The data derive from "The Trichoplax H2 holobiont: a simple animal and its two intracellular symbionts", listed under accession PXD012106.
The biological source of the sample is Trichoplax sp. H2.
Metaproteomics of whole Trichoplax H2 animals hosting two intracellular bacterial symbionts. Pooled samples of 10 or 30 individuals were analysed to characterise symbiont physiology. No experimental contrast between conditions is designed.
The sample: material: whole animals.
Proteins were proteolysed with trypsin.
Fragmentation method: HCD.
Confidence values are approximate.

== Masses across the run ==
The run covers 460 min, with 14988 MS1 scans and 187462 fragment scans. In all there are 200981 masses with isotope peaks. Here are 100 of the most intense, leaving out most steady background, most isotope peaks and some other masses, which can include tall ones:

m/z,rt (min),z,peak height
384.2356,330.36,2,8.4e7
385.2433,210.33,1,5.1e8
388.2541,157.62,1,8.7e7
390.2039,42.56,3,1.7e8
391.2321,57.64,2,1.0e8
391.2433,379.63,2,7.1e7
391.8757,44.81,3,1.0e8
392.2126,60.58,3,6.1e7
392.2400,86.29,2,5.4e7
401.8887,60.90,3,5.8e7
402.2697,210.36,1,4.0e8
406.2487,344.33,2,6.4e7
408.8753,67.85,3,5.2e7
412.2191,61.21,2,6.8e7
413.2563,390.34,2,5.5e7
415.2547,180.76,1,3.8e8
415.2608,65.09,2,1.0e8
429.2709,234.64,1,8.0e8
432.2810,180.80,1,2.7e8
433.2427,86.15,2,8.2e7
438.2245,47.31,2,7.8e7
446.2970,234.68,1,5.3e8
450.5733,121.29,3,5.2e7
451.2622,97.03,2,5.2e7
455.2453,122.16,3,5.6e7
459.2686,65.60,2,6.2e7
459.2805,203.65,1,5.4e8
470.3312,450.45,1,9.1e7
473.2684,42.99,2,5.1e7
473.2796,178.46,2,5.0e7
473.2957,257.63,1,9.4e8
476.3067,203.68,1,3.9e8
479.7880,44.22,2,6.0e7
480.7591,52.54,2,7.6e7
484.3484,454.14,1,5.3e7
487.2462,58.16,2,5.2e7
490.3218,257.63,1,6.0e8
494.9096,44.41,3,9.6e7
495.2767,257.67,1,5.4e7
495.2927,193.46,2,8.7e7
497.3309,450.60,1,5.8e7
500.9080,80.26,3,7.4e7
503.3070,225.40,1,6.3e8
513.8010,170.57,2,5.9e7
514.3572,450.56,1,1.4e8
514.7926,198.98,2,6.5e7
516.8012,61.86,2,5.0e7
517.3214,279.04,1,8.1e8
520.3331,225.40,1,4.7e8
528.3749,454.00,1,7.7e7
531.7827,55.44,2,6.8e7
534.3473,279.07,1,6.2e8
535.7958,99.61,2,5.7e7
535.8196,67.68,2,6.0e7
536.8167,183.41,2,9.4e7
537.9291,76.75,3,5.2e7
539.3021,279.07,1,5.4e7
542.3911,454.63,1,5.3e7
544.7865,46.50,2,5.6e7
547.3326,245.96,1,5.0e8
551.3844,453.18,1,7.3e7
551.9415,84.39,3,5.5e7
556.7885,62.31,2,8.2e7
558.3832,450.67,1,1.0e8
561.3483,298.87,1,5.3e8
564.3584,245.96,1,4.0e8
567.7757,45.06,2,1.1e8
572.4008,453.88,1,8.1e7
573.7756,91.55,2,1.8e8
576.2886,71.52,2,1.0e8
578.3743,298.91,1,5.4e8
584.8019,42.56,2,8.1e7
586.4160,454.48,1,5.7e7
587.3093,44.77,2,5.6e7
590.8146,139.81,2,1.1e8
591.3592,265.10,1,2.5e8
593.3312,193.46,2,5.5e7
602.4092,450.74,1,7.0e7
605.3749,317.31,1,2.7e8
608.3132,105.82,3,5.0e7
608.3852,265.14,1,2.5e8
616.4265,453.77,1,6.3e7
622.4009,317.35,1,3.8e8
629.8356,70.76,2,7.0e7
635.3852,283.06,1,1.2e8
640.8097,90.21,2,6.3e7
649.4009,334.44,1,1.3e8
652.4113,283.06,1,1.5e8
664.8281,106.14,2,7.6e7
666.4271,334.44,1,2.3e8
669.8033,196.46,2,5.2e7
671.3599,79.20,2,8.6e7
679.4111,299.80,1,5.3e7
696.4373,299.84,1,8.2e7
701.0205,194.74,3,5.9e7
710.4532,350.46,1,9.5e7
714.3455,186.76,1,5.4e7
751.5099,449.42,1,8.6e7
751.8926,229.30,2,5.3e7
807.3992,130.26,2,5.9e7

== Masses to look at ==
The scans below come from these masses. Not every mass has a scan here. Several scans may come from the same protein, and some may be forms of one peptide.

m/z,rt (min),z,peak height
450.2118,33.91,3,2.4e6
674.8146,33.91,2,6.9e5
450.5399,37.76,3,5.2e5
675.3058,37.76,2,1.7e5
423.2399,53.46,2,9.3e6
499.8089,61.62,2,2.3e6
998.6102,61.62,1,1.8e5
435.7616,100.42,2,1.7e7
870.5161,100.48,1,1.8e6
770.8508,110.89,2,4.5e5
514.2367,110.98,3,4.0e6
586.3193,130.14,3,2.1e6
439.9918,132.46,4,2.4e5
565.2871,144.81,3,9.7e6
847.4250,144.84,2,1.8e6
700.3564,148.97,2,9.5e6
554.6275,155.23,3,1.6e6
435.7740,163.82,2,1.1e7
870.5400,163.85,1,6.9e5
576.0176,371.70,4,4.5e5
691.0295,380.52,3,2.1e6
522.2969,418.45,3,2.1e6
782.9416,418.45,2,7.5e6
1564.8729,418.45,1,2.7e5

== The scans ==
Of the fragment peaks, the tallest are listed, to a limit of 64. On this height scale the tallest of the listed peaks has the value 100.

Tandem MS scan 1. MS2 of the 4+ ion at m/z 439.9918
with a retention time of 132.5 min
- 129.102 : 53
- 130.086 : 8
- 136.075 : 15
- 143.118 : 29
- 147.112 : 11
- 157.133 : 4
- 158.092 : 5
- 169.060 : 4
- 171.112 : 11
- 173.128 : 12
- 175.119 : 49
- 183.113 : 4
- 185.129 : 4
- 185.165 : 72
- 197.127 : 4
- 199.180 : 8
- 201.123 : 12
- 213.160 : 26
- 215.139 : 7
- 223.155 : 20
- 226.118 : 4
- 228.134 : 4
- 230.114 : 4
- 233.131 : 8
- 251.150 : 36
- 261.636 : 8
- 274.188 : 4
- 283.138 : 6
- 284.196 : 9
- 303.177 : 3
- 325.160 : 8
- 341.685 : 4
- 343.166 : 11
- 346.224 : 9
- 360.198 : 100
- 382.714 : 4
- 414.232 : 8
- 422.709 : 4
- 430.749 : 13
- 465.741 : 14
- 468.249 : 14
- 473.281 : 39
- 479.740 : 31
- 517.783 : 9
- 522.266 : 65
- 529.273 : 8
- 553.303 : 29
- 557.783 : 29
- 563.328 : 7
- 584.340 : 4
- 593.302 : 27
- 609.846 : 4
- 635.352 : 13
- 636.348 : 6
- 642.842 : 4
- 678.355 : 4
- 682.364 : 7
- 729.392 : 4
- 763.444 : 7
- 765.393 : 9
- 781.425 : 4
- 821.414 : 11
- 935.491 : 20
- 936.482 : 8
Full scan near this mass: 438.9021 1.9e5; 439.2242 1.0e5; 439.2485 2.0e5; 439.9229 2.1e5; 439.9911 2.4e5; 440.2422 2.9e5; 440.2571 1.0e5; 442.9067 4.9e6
Top hit: HLLVENDHVGAVIGQR
Conf.: very strong
From: K Homology domain-containing protein (TRIADDRAFT_64399, B3SCJ7, Trichoplax adhaerens)
Peak annotations:
y1 +R	175.119
y2 +Q	303.177
y3 +G	360.198
y4 +I	473.281
b2 +HL	251.150
b7	821.414
b8++ +H	479.740
b9++ +V	529.273
b10++ +G	557.783
b11++ +A	593.302
b12++ +V	642.842
y1-NH3	158.092
b3-H2O	346.224
a2	223.155
internal VGA	228.134
internal AVI	284.196

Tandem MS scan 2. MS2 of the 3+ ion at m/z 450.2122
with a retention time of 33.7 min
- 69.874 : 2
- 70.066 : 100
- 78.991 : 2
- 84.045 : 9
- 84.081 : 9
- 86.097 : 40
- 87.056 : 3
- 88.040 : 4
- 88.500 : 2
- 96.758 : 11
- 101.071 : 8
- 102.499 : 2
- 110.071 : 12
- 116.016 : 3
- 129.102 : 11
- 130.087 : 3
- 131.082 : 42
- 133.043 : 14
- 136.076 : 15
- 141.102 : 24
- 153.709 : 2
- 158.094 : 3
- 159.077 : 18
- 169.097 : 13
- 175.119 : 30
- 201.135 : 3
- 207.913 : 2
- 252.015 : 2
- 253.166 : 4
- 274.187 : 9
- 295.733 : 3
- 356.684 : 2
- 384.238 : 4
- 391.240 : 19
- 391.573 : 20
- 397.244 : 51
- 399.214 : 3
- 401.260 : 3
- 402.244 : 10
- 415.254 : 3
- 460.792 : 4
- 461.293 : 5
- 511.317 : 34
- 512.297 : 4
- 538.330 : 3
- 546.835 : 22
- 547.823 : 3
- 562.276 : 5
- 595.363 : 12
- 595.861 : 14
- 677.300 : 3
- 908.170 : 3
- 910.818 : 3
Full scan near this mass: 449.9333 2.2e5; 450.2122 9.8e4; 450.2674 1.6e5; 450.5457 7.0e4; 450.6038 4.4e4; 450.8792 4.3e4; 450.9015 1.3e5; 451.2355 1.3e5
Top hit: IRNQC[+57.0215]DC[+57.0215]QVR
Conf.: very strong
From: K Homology domain-containing protein (TRIADDRAFT_64399, B3SCJ7, Trichoplax adhaerens)
Peak annotations:
y1 +R	175.119
y2 +V	274.187
y3 +Q	402.244
y4 +C[+57.0215]	562.276
y5 +D	677.300
b3 +IRN	384.238
b4 +Q	512.297
y1-NH3	158.094
b2-NH3	253.166
imm(Q-NH3)	84.045
imm(L/I)	86.097
imm(N)	87.056
imm(D)	88.040
imm(Q)	101.071
imm(C(cam))	133.043

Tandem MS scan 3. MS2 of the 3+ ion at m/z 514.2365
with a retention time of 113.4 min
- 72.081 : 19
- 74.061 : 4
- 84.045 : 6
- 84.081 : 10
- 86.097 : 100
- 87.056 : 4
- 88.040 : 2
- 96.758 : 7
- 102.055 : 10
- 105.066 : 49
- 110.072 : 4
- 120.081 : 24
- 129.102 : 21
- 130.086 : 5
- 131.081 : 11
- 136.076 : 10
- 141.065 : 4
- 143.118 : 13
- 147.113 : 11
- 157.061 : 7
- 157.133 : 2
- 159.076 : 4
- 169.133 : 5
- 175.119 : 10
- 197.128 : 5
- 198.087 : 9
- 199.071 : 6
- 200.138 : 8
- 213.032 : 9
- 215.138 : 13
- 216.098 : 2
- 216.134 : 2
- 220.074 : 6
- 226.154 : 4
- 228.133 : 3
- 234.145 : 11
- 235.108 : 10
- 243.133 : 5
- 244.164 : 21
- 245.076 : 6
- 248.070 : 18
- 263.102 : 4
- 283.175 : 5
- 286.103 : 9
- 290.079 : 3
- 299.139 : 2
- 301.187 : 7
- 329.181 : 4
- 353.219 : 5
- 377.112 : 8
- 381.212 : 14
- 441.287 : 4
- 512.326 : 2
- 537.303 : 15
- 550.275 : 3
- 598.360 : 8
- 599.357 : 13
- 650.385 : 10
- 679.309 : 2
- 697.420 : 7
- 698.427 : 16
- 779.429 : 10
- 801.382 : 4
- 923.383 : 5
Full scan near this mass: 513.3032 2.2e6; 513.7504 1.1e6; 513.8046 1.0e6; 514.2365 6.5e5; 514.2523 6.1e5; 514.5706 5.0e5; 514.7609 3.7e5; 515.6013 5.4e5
Top hit: IEDFIDEESC[+57.0215]KR
Conf.: strong
From: K Homology domain-containing protein (TRIADDRAFT_64399, B3SCJ7, Trichoplax adhaerens)
Peak annotations:
y1 +R	175.119
y4 +SC[+57.0215]K	550.275
y5 +E	679.309
y7 +DE	923.383
b2 +IE	243.133
a2	215.138
imm(E-H2O)	84.045
imm(K-NH3)	84.081
imm(L/I)	86.097
imm(D)	88.040
imm(E)	102.055
imm(F)	120.081
Likely co-fragmented peptide: SC[+57.0215]EIGVFSK/2 at m/z 513.75, with y1 147.113, y2 234.145, b2 248.070, b3 377.112, y3 381.212, y5 537.303, y6 650.385, y7 779.429

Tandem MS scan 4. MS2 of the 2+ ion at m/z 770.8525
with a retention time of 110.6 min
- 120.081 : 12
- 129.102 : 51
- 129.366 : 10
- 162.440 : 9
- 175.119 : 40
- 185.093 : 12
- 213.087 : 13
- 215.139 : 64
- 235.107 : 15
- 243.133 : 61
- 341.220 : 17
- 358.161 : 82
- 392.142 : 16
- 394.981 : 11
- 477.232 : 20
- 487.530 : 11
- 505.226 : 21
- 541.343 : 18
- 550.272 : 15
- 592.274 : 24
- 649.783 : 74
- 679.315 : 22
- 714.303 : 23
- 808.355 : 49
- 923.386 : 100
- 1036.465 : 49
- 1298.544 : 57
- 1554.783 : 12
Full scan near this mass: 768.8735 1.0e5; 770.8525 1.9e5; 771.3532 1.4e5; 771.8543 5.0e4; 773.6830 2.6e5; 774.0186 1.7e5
Same neutral mass as scan 3, in a different charge state, but 3 min earlier. Shared peaks include that scan's b2, y1, y4, y5 and y7.
Top hit: IEDFIDEESC[+57.0215]KR
Conf.: very strong
From: K Homology domain-containing protein (TRIADDRAFT_64399, B3SCJ7, Trichoplax adhaerens)
Peak annotations:
y1 +R	175.119
y4 +SC[+57.0215]K	550.272
y5 +E	679.315
y6 +E	808.355
y7 +D	923.386
y8 +I	1036.465
y9++ +F	592.274
y10 +D	1298.544
y10++	649.783
y11++ +E	714.303
b2 +IE	243.133
b3 +D	358.161
b4 +F	505.226
a2	215.139
a4	477.232
internal EDF	392.142
imm(F)	120.081

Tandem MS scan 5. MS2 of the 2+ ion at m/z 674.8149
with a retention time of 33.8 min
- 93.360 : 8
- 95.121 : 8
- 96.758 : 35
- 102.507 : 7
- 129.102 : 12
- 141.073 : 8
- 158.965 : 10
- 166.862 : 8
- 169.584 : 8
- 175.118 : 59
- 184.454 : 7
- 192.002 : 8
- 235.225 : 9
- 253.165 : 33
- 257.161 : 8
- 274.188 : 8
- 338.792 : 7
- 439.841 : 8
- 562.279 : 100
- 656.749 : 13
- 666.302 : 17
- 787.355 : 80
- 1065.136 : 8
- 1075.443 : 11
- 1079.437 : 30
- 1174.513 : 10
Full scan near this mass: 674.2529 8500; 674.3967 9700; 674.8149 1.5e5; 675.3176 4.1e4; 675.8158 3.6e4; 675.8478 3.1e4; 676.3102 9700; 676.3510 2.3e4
The same neutral mass as scan 2, at another charge and at about the same time. Shared peaks include that scan's y1, y2 and y4.
Top hit: IRNQC[+57.0215]DC[+57.0215]QVR
Conf.: strong
From: K Homology domain-containing protein (TRIADDRAFT_64399, B3SCJ7, Trichoplax adhaerens)
Peak annotations:
y1 +R	175.118
y2 +V	274.188
y4 +C[+57.0215]Q	562.279
y8	1079.437
b6	787.355
b8 +C[+57.0215]Q	1075.443
b9 +V	1174.513
y2-NH3	257.161
b2-NH3	253.165
parent-NH3++	666.302

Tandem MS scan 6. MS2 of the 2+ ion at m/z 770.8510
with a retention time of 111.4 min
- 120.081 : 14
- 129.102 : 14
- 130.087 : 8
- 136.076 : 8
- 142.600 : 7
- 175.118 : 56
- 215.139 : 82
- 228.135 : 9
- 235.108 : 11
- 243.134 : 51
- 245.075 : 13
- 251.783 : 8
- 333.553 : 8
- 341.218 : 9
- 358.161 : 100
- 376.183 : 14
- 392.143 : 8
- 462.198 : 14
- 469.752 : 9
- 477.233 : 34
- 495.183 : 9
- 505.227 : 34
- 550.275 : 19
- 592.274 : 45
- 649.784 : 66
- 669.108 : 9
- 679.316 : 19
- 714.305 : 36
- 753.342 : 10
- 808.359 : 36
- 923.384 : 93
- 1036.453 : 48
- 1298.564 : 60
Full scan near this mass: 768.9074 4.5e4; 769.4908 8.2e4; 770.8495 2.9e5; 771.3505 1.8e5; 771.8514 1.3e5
Same neutral mass as scan 3, in a different charge state, but 2 min earlier. Shared peaks include that scan's b2, y1, y4, y5 and y7.
Top hit: IEDFIDEESC[+57.0215]KR
Conf.: very strong
From: K Homology domain-containing protein (TRIADDRAFT_64399, B3SCJ7, Trichoplax adhaerens)
Peak annotations:
y1 +R	175.118
y4 +SC[+57.0215]K	550.275
y5 +E	679.316
y6 +E	808.359
y7 +D	923.384
y7++	462.198
y9++ +FI	592.274
y10 +D	1298.564
y10++	649.784
y11++ +E	714.305
b2 +IE	243.134
b3 +D	358.161
b4 +F	505.227
a2	215.139
a4	477.233
internal ED	245.075
internal DFI	376.183
internal EDF	392.143
imm(F)	120.081

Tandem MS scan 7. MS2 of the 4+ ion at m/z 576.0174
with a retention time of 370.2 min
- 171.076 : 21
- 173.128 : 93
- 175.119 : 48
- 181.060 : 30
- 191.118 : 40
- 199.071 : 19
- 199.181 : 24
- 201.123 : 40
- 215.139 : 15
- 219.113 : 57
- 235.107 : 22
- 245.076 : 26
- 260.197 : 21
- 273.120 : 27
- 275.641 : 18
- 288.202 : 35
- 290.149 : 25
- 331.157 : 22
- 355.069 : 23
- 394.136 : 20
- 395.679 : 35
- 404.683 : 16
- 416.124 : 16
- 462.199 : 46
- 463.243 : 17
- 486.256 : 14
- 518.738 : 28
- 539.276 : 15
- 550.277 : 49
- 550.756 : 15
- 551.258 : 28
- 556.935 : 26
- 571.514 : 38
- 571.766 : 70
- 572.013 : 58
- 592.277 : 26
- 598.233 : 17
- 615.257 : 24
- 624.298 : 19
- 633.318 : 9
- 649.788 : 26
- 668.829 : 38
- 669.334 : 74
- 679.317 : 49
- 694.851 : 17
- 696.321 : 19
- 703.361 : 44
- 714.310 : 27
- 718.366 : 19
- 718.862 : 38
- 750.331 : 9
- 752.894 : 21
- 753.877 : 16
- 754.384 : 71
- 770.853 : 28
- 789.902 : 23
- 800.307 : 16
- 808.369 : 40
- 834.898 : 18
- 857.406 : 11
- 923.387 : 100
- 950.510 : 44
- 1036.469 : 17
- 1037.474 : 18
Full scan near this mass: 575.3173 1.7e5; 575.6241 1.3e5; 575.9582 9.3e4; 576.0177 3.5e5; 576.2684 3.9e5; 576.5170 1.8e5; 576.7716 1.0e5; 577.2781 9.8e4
Compared with scan 4, the neutral mass is about 760.35 Da heavier. Recurring here: that scan's y4, y5, y6, y7, y8, y9++, y10++ and y11++.
Top hit: QSGC[+57.0215]SIKIEDFIDEESC[+57.0215]KR
Conf.: very strong
From: K Homology domain-containing protein (TRIADDRAFT_64399, B3SCJ7, Trichoplax adhaerens)
Peak annotations:
y1 +R	175.119
y3 +C[+57.0215]K	463.243
y4 +S	550.277
y4++	275.641
y5 +E	679.317
y6 +E	808.369
y6++	404.683
y7 +D	923.387
y7++	462.199
y8 +I	1036.469
y8++	518.738
y9++ +F	592.277
y10++ +D	649.788
y11++ +E	714.310
y12++ +I	770.853
y13++ +K	834.898
y13+++	556.935
b3 +QSG	273.120
y5-H2O++	331.157
y6-H2O++	395.679
b2-NH3	199.071
b4-NH3	416.124
b6-H2O	615.257
b10-H2O++	550.756
b11-H2O++	624.298
parent-H2O++++	571.514
parent-NH3++++	571.766
internal SI-CO	173.128
internal SI	201.123
internal ED	245.076
internal KIED	486.256
parent-NH3++++ isotope	572.013
y8 isotope	1037.474

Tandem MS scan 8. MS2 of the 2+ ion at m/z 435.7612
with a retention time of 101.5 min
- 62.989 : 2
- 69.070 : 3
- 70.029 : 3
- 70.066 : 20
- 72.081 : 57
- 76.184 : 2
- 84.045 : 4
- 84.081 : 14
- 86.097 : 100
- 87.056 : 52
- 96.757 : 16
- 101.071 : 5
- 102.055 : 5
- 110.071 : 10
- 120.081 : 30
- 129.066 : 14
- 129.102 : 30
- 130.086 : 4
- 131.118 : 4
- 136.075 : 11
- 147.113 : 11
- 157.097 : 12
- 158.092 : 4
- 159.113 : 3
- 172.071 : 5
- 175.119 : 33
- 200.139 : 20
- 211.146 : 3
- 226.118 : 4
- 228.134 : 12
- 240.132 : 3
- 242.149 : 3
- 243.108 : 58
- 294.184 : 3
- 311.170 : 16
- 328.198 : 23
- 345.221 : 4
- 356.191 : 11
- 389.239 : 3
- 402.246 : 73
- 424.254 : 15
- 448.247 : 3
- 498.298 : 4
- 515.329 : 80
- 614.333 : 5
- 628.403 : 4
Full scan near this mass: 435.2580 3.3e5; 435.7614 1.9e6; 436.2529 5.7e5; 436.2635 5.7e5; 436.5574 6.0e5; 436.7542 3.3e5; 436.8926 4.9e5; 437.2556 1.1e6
Top hit: AGNIIGGIR
Conf.: very strong
From: K Homology domain-containing protein (TRIADDRAFT_64399, B3SCJ7, Trichoplax adhaerens)
Peak annotations:
y1 +R	175.119
y3 +GI	345.221
y4 +G	402.246
y5 +I	515.329
y6 +I	628.403
b2 +AG	129.066
b3 +N	243.108
b4 +I	356.191
y1-NH3	158.092
y3-NH3	328.198
y5-NH3	498.298
a2	101.071
internal GN	172.071
internal NI-CO	200.139
internal NI	228.134
imm(L/I)	86.097
imm(N)	87.056

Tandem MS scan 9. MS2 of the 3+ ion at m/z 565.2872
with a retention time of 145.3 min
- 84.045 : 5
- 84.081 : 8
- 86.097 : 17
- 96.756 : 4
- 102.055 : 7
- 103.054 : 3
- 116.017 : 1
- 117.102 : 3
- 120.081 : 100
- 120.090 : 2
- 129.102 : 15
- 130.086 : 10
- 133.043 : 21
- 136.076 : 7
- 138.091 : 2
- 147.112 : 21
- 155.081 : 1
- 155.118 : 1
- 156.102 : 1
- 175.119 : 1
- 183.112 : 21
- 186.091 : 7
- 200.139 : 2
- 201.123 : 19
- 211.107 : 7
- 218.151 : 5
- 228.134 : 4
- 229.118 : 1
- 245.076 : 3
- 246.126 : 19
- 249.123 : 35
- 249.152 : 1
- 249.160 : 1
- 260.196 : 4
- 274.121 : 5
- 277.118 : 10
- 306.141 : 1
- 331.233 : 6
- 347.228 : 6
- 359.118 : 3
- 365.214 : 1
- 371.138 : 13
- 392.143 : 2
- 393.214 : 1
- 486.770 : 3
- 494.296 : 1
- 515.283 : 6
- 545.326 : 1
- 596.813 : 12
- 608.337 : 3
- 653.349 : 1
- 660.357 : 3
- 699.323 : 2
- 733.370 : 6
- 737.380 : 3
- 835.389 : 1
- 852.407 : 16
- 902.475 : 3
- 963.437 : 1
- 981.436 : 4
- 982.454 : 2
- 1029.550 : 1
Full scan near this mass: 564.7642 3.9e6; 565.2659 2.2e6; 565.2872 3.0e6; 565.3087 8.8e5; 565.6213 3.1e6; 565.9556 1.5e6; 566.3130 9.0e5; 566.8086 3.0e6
Top hit: EVC[+57.0215]IYGPSKDVDLAK
Conf.: very strong
From: K Homology domain-containing protein (TRIADDRAFT_64399, B3SCJ7, Trichoplax adhaerens)
Peak annotations:
y1 +K	147.112
y2 +A	218.151
y3 +L	331.233
y5 +VD	545.326
y6 +D	660.357
y9++ +PSK	486.770
y10 +G	1029.550
y10++	515.283
y11++ +Y	596.813
y12++ +I	653.349
y13++ +C[+57.0215]	733.370
b2 +EV	229.118
y1-H2O	129.102
y1-NH3	130.086
y2-H2O	200.139
b2-H2O	211.107
b3-H2O	371.138
a1	102.055
a2	201.123
imm(E-H2O)	84.045
imm(K-NH3)	84.081
imm(L/I)	86.097
imm(C(cam))	133.043
imm(Y)	136.076
Likely co-fragmented peptide: FEDENFSLK/2 at m/z 564.76, with y2 260.196, b2 277.118, y3 347.228, b3 392.143, y4 494.296, y5 608.337, y6 737.380, y7 852.407

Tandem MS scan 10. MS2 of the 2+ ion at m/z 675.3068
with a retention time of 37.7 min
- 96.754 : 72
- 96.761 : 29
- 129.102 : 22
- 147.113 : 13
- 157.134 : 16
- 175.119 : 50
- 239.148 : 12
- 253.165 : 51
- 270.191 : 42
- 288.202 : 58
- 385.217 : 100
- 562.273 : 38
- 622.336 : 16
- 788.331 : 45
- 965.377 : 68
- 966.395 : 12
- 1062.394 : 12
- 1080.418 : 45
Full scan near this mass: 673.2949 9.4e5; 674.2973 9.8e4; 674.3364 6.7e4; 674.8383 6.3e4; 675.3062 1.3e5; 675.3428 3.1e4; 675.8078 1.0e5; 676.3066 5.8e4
Compared with scan 5, this peptide measures about 0.98 Da heavier. Shared peaks include scan 5's y1 and y4. Moved by the same mass: scan 5's b6 to 788.331, y8 to 1080.418.
Top hit: IRN[+0.9840]QC[+57.0215]DC[+57.0215]QVR
Conf.: moderate
From: K Homology domain-containing protein (TRIADDRAFT_64399, B3SCJ7, Trichoplax adhaerens), if the peptide is right
Peak annotations:
y1 +R	175.119
y4 +C[+57.0215]QV	562.273
y7 +QC[+57.0215]D	965.377
y8 +N[+0.9840]	1080.418
b2 +IR	270.191
b3 +N[+0.9840]	385.217
b6 +QC[+57.0215]D	788.331
y8-H2O	1062.394
b2-NH3	253.165

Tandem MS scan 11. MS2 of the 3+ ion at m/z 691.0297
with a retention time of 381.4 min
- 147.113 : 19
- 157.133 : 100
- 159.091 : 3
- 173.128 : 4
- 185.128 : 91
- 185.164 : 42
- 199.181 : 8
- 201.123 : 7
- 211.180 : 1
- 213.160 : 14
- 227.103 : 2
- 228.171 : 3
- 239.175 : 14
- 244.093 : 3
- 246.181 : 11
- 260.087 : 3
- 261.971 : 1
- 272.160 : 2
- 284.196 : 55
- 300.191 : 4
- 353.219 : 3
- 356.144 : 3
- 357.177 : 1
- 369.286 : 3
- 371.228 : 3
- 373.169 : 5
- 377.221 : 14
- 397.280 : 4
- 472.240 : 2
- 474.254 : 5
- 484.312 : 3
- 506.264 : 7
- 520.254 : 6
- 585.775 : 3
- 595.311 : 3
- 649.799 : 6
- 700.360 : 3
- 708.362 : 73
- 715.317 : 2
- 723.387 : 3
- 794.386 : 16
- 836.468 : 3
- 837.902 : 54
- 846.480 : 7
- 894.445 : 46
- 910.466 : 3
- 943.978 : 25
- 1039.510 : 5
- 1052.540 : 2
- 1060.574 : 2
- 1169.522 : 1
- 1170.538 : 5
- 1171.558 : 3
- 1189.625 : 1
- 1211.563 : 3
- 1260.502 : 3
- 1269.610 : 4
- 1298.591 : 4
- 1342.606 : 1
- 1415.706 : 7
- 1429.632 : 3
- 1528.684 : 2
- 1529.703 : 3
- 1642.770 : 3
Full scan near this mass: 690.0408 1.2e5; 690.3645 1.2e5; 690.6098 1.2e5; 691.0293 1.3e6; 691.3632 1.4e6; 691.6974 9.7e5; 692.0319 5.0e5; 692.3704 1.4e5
Top hit: AIVISGDPEEVDRAIEMVK
Conf.: very strong
From: K Homology domain-containing protein (TRIADDRAFT_64399, B3SCJ7, Trichoplax adhaerens)
Peak annotations:
y1 +K	147.113
y2 +V	246.181
y3 +M	377.221
y4 +E	506.264
y7 +RAI	846.480
y9 +VD	1060.574
y10 +E	1189.625
y10++	595.311
y12 +PE	1415.706
y12++	708.362
y14++ +GD	794.386
y15++ +S	837.902
y16++ +I	894.445
y17++ +V	943.978
b2 +AI	185.128
b3 +V	284.196
b4 +I	397.280
b5 +S	484.312
y2-H2O	228.171
a2	157.133
a4	369.286
internal IS-CO	173.128
internal IV-CO	185.164
internal IS	201.123
internal IV	213.160
internal PE	227.103
internal SGD	260.087
internal VIS	300.191
internal PEE	356.144
internal ISGD	373.169

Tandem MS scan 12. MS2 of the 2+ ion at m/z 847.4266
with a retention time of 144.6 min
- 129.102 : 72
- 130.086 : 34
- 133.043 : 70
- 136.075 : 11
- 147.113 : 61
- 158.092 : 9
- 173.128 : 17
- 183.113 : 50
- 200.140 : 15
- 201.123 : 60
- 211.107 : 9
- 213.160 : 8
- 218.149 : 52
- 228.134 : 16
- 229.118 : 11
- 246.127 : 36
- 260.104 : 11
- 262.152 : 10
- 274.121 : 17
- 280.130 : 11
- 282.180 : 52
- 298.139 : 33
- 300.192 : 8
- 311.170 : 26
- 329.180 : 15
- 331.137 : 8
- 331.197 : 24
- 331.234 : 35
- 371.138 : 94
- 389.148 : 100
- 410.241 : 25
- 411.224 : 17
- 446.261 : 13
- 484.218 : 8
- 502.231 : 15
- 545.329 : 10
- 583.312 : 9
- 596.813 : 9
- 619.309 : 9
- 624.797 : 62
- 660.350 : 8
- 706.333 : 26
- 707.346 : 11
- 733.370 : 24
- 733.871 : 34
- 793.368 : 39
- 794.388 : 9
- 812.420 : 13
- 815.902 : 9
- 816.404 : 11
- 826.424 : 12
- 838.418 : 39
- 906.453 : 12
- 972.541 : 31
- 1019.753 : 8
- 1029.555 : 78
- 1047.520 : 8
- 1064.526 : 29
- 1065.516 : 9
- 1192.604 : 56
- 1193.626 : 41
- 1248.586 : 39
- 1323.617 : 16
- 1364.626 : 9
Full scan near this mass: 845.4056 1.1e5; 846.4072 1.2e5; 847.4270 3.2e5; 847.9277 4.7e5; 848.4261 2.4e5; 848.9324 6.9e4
Same neutral mass as scan 9, in a different charge state. Shared peaks include that scan's y1, y2, y3, y5, y6, y10, y11++ and y13++.
Top hit: EVC[+57.0215]IYGPSKDVDLAK
Conf.: very strong
From: K Homology domain-containing protein (TRIADDRAFT_64399, B3SCJ7, Trichoplax adhaerens)
Peak annotations:
y1 +K	147.113
y2 +A	218.149
y3 +L	331.234
y4 +D	446.261
y5 +V	545.329
y6 +D	660.350
y9 +PSK	972.541
y10 +G	1029.555
y11 +Y	1192.604
y11++	596.813
y13++ +C[+57.0215]I	733.370
b2 +EV	229.118
b3 +C[+57.0215]	389.148
b4 +I	502.231
b11	1248.586
b11++	624.797
y1-H2O	129.102
y1-NH3	130.086
y2-H2O	200.140
b2-H2O	211.107
b3-H2O	371.138
b4-H2O	484.218
a2	201.123
parent-H2O++	838.418
internal C[+57.0215]I-CO	246.127
internal VC[+57.0215]	260.104
internal C[+57.0215]I	274.121
imm(C(cam))	133.043
imm(Y)	136.075
y13++ isotope	733.871

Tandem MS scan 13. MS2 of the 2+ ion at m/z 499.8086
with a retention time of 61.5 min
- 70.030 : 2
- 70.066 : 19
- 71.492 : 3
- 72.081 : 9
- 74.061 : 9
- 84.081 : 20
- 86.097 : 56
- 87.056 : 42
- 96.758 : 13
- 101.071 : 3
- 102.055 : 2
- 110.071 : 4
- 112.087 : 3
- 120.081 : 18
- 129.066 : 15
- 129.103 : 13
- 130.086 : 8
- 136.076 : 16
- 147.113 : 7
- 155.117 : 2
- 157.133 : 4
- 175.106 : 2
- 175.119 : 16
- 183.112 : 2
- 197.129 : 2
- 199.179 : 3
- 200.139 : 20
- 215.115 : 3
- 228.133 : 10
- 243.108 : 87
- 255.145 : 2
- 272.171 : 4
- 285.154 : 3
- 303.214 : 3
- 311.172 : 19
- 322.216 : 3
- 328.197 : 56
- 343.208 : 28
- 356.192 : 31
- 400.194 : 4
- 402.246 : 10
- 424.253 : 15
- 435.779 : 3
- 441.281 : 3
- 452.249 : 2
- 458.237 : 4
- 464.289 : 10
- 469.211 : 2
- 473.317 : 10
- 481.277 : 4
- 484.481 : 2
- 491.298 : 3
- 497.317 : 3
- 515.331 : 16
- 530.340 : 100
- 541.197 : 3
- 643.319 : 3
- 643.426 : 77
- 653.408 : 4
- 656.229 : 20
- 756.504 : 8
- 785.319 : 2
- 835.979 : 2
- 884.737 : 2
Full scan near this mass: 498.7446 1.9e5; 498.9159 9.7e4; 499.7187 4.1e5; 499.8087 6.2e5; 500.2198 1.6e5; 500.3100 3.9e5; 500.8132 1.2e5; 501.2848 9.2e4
Compared with scan 8, the neutral mass is about 128.09 Da heavier. The peaks in common include that scan's b2, b3 and b4. Shifted by that mass: scan 8's y1 to 303.214 (y2 here), y3 to 473.317 (y4 here), y4 to 530.340 (y5 here), y5 to 643.426 (y6 here), y6 to 756.504 (y7 here).
Top hit: AGNIIGGIRK
Conf.: very strong
From: K Homology domain-containing protein (TRIADDRAFT_64399, B3SCJ7, Trichoplax adhaerens)
Peak annotations:
y1 +K	147.113
y2 +R	303.214
y4 +GI	473.317
y5 +G	530.340
y6 +I	643.426
y6++	322.216
y7 +I	756.504
y8++ +N	435.779
y9++ +G	464.289
b2 +AG	129.066
b3 +N	243.108
b4 +I	356.192
y1-H2O	129.103
y1-NH3	130.086
b5-NH3	452.249
a2	101.071
a3	215.115
a4	328.197
parent-NH3++	491.298
internal NI-CO	200.139
internal NI	228.133
internal GNI	285.154
imm(K-NH3)	84.081
imm(L/I)	86.097
imm(N)	87.056
imm(R-NH3)	112.087

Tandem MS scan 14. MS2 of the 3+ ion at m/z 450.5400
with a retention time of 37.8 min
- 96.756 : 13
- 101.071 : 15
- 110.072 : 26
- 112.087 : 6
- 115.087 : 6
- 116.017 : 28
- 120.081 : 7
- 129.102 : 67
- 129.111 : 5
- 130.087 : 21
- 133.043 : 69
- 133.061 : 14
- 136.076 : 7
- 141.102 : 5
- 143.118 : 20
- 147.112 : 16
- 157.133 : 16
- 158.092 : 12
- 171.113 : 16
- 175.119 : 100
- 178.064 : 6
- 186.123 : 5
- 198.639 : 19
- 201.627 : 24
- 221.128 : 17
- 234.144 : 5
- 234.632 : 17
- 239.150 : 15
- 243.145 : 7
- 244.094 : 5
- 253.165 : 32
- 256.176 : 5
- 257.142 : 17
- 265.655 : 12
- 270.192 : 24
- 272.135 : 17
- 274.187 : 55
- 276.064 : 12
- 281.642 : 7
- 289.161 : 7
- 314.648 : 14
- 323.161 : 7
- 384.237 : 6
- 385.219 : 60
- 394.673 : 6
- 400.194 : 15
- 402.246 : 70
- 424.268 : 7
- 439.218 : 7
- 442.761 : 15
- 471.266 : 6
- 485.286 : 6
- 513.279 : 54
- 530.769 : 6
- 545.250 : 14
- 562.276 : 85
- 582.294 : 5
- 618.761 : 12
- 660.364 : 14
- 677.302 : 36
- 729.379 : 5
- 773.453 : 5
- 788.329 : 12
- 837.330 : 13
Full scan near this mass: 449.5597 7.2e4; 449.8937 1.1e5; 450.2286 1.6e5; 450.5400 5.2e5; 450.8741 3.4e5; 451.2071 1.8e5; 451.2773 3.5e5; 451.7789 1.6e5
Against scan 5, this peptide measures about 0.98 Da heavier. The peaks in common include scan 5's y1, y2 and y4. Moved by the same mass: scan 5's b6 to 788.329.
Top hit: IRN[+0.9840]QC[+57.0215]DC[+57.0215]QVR
Conf.: moderate
Other candidates: IRNQ[+0.9840]C[+57.0215]DC[+57.0215]QVR (very weak)
From: K Homology domain-containing protein (TRIADDRAFT_64399, B3SCJ7, Trichoplax adhaerens)
Peak annotations, assuming the first:
y1 +R	175.119
y2 +V	274.187
y3 +Q	402.246
y3++	201.627
y4 +C[+57.0215]	562.276
y4++	281.642
y5 +D	677.302
y6 +C[+57.0215]	837.330
y9++ +RN[+0.9840]Q	618.761
b2 +IR	270.192
b3 +N[+0.9840]	385.219
b4 +Q	513.279
b4++	257.142
b6 +C[+57.0215]D	788.329
b6++	394.673
y1-NH3	158.092
y2-H2O	256.176
y3-H2O	384.237
y4-NH3	545.250
b2-NH3	253.165
a4	485.286
internal N[+0.9840]Q	244.094
internal RN[+0.9840]	272.135
internal C[+57.0215]D	276.064
internal RN[+0.9840]Q	400.194
imm(Q)	101.071
imm(R-NH3)	112.087
imm(C(cam))	133.043

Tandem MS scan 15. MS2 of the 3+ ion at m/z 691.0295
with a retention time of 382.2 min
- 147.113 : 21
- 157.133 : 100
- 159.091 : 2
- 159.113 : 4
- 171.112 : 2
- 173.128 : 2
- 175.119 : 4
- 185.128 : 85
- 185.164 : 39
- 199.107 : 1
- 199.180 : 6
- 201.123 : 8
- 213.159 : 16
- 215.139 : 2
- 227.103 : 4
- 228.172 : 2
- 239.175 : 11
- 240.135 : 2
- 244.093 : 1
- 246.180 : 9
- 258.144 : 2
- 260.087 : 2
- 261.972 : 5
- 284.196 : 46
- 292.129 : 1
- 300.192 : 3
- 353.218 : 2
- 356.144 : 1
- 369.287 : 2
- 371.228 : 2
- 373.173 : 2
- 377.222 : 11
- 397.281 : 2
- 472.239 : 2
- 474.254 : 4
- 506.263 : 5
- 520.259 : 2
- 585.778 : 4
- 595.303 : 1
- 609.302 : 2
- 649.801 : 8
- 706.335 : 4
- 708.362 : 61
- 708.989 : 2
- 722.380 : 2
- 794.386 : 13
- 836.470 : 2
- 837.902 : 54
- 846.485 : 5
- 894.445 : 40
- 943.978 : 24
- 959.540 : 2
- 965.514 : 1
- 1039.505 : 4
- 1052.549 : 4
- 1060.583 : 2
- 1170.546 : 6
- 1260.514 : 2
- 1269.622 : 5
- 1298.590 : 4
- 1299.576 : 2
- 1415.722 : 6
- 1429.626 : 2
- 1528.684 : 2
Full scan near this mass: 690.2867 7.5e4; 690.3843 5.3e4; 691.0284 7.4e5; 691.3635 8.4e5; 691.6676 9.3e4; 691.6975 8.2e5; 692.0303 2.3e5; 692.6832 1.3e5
Same precursor as scan 11. The peaks in common include scan 11's y7, y9, y12, y12++, y14++, y15++, y16++ and y17++.
Top hit: AIVISGDPEEVDRAIEMVK
Conf.: very strong
From: K Homology domain-containing protein (TRIADDRAFT_64399, B3SCJ7, Trichoplax adhaerens)
Peak annotations:
y1 +K	147.113
y2 +V	246.180
y3 +M	377.222
y4 +E	506.263
y7 +RAI	846.485
y9 +VD	1060.583
y12 +PEE	1415.722
y12++	708.362
y14++ +GD	794.386
y15++ +S	837.902
y16++ +I	894.445
y17++ +V	943.978
b2 +AI	185.128
b3 +V	284.196
b4 +I	397.281
y2-H2O	228.172
a2	157.133
a4	369.287
internal IS-CO	173.128
internal IV-CO	185.164
internal PE-CO	199.107
internal IS	201.123
internal IV	213.159
internal PE	227.103
internal ISG-H2O	240.135
internal ISG	258.144
internal SGD	260.087
internal VIS	300.192
internal PEE	356.144
internal ISGD	373.173

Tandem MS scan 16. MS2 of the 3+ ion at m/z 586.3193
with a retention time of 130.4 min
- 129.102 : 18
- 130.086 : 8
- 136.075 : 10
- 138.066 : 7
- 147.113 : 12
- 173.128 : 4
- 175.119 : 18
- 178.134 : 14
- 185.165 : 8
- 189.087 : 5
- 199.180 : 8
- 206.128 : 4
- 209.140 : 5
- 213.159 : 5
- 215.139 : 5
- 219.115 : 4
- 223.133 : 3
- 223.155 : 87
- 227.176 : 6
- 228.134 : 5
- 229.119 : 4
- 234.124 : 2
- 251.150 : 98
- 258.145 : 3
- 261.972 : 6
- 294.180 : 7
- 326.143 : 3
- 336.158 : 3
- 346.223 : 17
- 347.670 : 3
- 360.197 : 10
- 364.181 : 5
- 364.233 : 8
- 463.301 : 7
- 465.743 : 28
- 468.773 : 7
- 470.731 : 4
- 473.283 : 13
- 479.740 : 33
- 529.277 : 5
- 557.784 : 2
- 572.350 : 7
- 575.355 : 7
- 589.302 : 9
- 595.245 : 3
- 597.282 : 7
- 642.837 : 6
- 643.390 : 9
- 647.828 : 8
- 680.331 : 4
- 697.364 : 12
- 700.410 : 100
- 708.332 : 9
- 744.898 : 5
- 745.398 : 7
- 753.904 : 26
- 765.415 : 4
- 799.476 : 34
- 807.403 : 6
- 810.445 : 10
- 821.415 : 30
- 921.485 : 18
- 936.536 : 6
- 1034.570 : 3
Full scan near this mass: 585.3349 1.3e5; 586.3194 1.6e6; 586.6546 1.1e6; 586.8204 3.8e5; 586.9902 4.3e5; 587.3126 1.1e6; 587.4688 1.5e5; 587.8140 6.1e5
Same neutral mass as scan 1, at another charge, but 2 min earlier. Shared peaks include that scan's b7, b8++, b9++, b10++, b12++, y1, y3 and y4.
Top hit: HLLVENDHVGAVIGQR
Conf.: very strong
From: K Homology domain-containing protein (TRIADDRAFT_64399, B3SCJ7, Trichoplax adhaerens)
Peak annotations:
y1 +R	175.119
y3 +GQ	360.197
y4 +I	473.283
y5 +V	572.350
y6 +A	643.390
y7 +G	700.410
y8 +V	799.476
y9 +H	936.536
y9++	468.773
y12++ +END	647.828
y13++ +V	697.364
y14++ +L	753.904
y15++ +L	810.445
b2 +HL	251.150
b3 +L	364.233
b4 +V	463.301
b7 +END	821.415
b8++ +H	479.740
b9++ +V	529.277
b10++ +G	557.784
b12++ +AV	642.837
y14-H2O++	744.898
y14-NH3++	745.398
b3-H2O	346.223
b8-H2O++	470.731
a2	223.155
internal LV-CO	185.165
internal LL-CO	199.180
internal LV	213.159
internal LL	227.176
internal VGA	228.134
internal VE	229.119

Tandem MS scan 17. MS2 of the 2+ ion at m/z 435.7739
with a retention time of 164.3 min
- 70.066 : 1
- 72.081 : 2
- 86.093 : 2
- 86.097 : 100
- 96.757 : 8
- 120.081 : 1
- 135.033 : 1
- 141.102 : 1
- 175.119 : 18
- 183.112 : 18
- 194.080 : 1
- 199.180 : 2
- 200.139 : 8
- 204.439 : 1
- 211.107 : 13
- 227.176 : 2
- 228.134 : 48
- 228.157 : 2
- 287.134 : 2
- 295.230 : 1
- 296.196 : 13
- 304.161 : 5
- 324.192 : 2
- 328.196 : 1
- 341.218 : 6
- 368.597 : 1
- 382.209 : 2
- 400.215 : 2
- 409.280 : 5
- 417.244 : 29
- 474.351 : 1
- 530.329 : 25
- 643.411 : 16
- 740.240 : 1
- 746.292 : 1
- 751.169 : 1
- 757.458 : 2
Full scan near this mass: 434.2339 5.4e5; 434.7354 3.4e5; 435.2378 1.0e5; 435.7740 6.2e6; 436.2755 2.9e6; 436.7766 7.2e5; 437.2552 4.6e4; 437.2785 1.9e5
Top hit: LNILLER
Conf.: very strong
From: K Homology domain-containing protein (TRIADDRAFT_64399, B3SCJ7, Trichoplax adhaerens)
Peak annotations:
y1 +R	175.119
y2 +E	304.161
y3 +L	417.244
y4 +L	530.329
y5 +I	643.411
y6 +N	757.458
b2 +LN	228.134
b3 +I	341.218
y2-NH3	287.134
y3-NH3	400.215
b2-NH3	211.107
b3-NH3	324.192
a2	200.139
internal IL-CO	199.180
internal IL	227.176
imm(L/I)	86.097

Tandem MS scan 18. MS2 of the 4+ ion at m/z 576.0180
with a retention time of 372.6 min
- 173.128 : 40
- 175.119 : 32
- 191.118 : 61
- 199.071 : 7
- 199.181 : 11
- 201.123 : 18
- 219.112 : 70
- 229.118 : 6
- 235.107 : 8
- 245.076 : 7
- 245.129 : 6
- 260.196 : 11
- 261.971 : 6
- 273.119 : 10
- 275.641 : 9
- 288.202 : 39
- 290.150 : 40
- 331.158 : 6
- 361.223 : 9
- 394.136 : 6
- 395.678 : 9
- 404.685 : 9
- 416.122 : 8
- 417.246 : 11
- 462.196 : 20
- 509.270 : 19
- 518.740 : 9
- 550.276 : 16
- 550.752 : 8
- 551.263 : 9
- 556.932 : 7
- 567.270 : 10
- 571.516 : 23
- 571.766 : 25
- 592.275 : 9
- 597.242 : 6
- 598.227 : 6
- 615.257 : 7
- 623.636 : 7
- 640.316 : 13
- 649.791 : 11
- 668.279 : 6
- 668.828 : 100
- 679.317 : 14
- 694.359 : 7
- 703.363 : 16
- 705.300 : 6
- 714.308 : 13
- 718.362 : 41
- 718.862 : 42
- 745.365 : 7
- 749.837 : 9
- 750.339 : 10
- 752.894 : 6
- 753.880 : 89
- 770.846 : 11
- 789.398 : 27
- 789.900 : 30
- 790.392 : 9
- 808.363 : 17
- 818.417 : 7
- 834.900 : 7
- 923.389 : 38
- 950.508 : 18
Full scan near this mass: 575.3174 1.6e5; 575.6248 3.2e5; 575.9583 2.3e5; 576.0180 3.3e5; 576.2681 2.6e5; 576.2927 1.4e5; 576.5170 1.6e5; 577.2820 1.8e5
Same precursor as scan 7, but 2 min later. Recurring here: scan 7's y7++, y8++, y9++, y10++, y11++, y12++, y13++ and y13+++.
Top hit: QSGC[+57.0215]SIKIEDFIDEESC[+57.0215]KR
Conf.: very strong
From: K Homology domain-containing protein (TRIADDRAFT_64399, B3SCJ7, Trichoplax adhaerens)
Peak annotations:
y1 +R	175.119
y4 +SC[+57.0215]K	550.276
y4++	275.641
y5 +E	679.317
y6 +E	808.363
y6++	404.685
y7 +D	923.389
y7++	462.196
y8++ +I	518.740
y9++ +F	592.275
y10++ +D	649.791
y11++ +E	714.308
y12++ +I	770.846
y13++ +K	834.900
y13+++	556.932
y15+++ +SI	623.636
b3 +QSG	273.119
y5-H2O++	331.158
y6-H2O++	395.678
y11-H2O++	705.300
b2-NH3	199.071
b4-NH3	416.122
b6-H2O	615.257
b10-H2O++	550.752
a3	245.129
parent-H2O++++	571.516
parent-NH3++++	571.766

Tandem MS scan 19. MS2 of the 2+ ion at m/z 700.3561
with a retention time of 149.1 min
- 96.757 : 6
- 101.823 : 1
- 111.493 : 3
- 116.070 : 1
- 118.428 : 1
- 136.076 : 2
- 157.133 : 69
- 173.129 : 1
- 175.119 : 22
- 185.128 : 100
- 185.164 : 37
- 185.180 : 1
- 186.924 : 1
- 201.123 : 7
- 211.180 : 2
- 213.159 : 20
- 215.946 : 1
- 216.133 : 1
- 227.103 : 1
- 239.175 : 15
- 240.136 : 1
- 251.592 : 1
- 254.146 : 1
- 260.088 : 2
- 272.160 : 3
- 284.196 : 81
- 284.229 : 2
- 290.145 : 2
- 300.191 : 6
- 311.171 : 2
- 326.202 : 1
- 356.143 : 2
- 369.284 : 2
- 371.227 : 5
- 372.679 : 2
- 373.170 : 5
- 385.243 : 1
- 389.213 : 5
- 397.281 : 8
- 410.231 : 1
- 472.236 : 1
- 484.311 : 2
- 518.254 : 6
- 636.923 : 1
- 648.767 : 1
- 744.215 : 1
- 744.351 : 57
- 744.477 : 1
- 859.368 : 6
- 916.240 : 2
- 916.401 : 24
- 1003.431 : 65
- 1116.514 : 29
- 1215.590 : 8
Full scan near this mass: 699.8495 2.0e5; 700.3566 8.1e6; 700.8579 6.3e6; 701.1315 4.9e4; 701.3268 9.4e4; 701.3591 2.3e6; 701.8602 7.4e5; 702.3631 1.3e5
Relative to scan 15, the neutral mass is about 671.37 Da lighter. Recurring here: scan 15's b2, b3 and b4. Shifted by that mass, divided by the ion's charge: scan 15's y7 to 175.119 (y1 here), y9 to 389.213 (y3 here), y12 to 744.351 (y6 here), y12++ to 372.679 (y6++ here).
Top hit: AIVISGDPEEVDR
Conf.: very strong
From: K Homology domain-containing protein (TRIADDRAFT_64399, B3SCJ7, Trichoplax adhaerens)
Peak annotations:
y1 +R	175.119
y2 +D	290.145
y3 +V	389.213
y4 +E	518.254
y6 +PE	744.351
y6++	372.679
y8 +GD	916.401
y9 +S	1003.431
y10 +I	1116.514
y11 +V	1215.590
b2 +AI	185.128
b3 +V	284.196
b4 +I	397.281
b5 +S	484.311
a2	157.133
a4	369.284
internal IS-CO	173.129
internal IV-CO	185.164
internal IS	201.123
internal IV	213.159
internal PE	227.103
internal SGD	260.088
internal VIS	300.191
internal PEE	356.143
internal ISGD	373.170

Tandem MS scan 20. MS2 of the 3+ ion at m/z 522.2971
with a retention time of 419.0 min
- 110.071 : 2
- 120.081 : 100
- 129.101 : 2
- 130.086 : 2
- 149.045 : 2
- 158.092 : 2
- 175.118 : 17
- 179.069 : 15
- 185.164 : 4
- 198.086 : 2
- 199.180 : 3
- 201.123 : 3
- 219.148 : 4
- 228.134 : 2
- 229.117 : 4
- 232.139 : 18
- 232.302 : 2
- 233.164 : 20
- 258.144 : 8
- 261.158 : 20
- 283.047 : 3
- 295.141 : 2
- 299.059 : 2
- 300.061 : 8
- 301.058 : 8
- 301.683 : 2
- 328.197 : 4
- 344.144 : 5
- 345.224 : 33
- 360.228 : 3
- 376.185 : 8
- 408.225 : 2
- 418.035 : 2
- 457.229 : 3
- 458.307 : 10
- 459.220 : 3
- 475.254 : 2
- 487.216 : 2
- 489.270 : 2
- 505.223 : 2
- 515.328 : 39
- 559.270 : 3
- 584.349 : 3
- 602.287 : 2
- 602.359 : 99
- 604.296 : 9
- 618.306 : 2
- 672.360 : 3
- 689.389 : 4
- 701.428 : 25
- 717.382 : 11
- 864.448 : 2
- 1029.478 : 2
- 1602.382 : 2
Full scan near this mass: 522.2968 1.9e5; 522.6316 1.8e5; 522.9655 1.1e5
Top hit: FLVEDLFVSGLIGR
Conf.: very strong
From: K Homology domain-containing protein (TRIADDRAFT_64399, B3SCJ7, Trichoplax adhaerens)
Peak annotations:
y1 +R	175.118
y2 +G	232.139
y3 +I	345.224
y4 +L	458.307
y5 +G	515.328
y6 +S	602.359
y6++	301.683
y7 +V	701.428
b2 +FL	261.158
b3 +V	360.228
b4 +E	489.270
b5 +D	604.296
b6 +L	717.382
b7 +F	864.448
y1-NH3	158.092
y3-NH3	328.197
y6-H2O	584.349
a2	233.164
a6	689.389
internal VE-CO	201.123
internal VE	229.117
internal SGL	258.144
internal VED	344.144
internal DLF	376.185
internal LVED	457.229
internal DLFV	475.254
imm(F)	120.081

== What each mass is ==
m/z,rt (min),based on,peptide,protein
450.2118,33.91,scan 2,IRNQC[+57.0215]DC[+57.0215]QVR,K Homology domain-containing protein (B3SCJ7)
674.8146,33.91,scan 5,IRNQC[+57.0215]DC[+57.0215]QVR,K Homology domain-containing protein (B3SCJ7)
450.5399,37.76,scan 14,IRN[+0.9840]QC[+57.0215]DC[+57.0215]QVR (site uncertain),K Homology domain-containing protein (B3SCJ7)
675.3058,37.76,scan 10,IRN[+0.9840]QC[+57.0215]DC[+57.0215]QVR (uncertain),"K Homology domain-containing protein (B3SCJ7), if the peptide is right"
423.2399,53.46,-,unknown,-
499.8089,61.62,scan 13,AGNIIGGIRK,K Homology domain-containing protein (B3SCJ7)
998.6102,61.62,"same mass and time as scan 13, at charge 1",AGNIIGGIRK,K Homology domain-containing protein (B3SCJ7)
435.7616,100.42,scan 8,AGNIIGGIR,K Homology domain-containing protein (B3SCJ7)
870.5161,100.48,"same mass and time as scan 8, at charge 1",AGNIIGGIR,K Homology domain-containing protein (B3SCJ7)
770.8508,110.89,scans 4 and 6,IEDFIDEESC[+57.0215]KR,K Homology domain-containing protein (B3SCJ7)
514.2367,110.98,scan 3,IEDFIDEESC[+57.0215]KR,K Homology domain-containing protein (B3SCJ7)
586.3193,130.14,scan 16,HLLVENDHVGAVIGQR,K Homology domain-containing protein (B3SCJ7)
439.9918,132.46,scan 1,HLLVENDHVGAVIGQR,K Homology domain-containing protein (B3SCJ7)
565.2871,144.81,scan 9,EVC[+57.0215]IYGPSKDVDLAK,K Homology domain-containing protein (B3SCJ7)
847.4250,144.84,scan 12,EVC[+57.0215]IYGPSKDVDLAK,K Homology domain-containing protein (B3SCJ7)
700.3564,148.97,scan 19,AIVISGDPEEVDR,K Homology domain-containing protein (B3SCJ7)
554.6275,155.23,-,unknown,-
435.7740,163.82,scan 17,LNILLER,K Homology domain-containing protein (B3SCJ7)
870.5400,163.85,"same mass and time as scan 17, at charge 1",LNILLER,K Homology domain-containing protein (B3SCJ7)
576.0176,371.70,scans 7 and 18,QSGC[+57.0215]SIKIEDFIDEESC[+57.0215]KR,K Homology domain-containing protein (B3SCJ7)
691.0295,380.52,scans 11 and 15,AIVISGDPEEVDRAIEMVK,K Homology domain-containing protein (B3SCJ7)
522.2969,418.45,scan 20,FLVEDLFVSGLIGR,K Homology domain-containing protein (B3SCJ7)
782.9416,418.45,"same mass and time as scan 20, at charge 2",FLVEDLFVSGLIGR,K Homology domain-containing protein (B3SCJ7)
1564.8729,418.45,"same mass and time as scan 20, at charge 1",FLVEDLFVSGLIGR,K Homology domain-containing protein (B3SCJ7)

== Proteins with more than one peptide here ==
- Scans 1, 2, 3, 4, 5, 6, 7, 8, 9, 11, 12, 13, 14, 15, 16, 17, 18, 19 and 20: 11 peptides of K Homology domain-containing protein (TRIADDRAFT_64399, B3SCJ7, Trichoplax adhaerens). These scans cover residues 76-133, 140-146, 158-173, 180-189 and 202-220 of its 229 residues. Scan 10 may belong here too.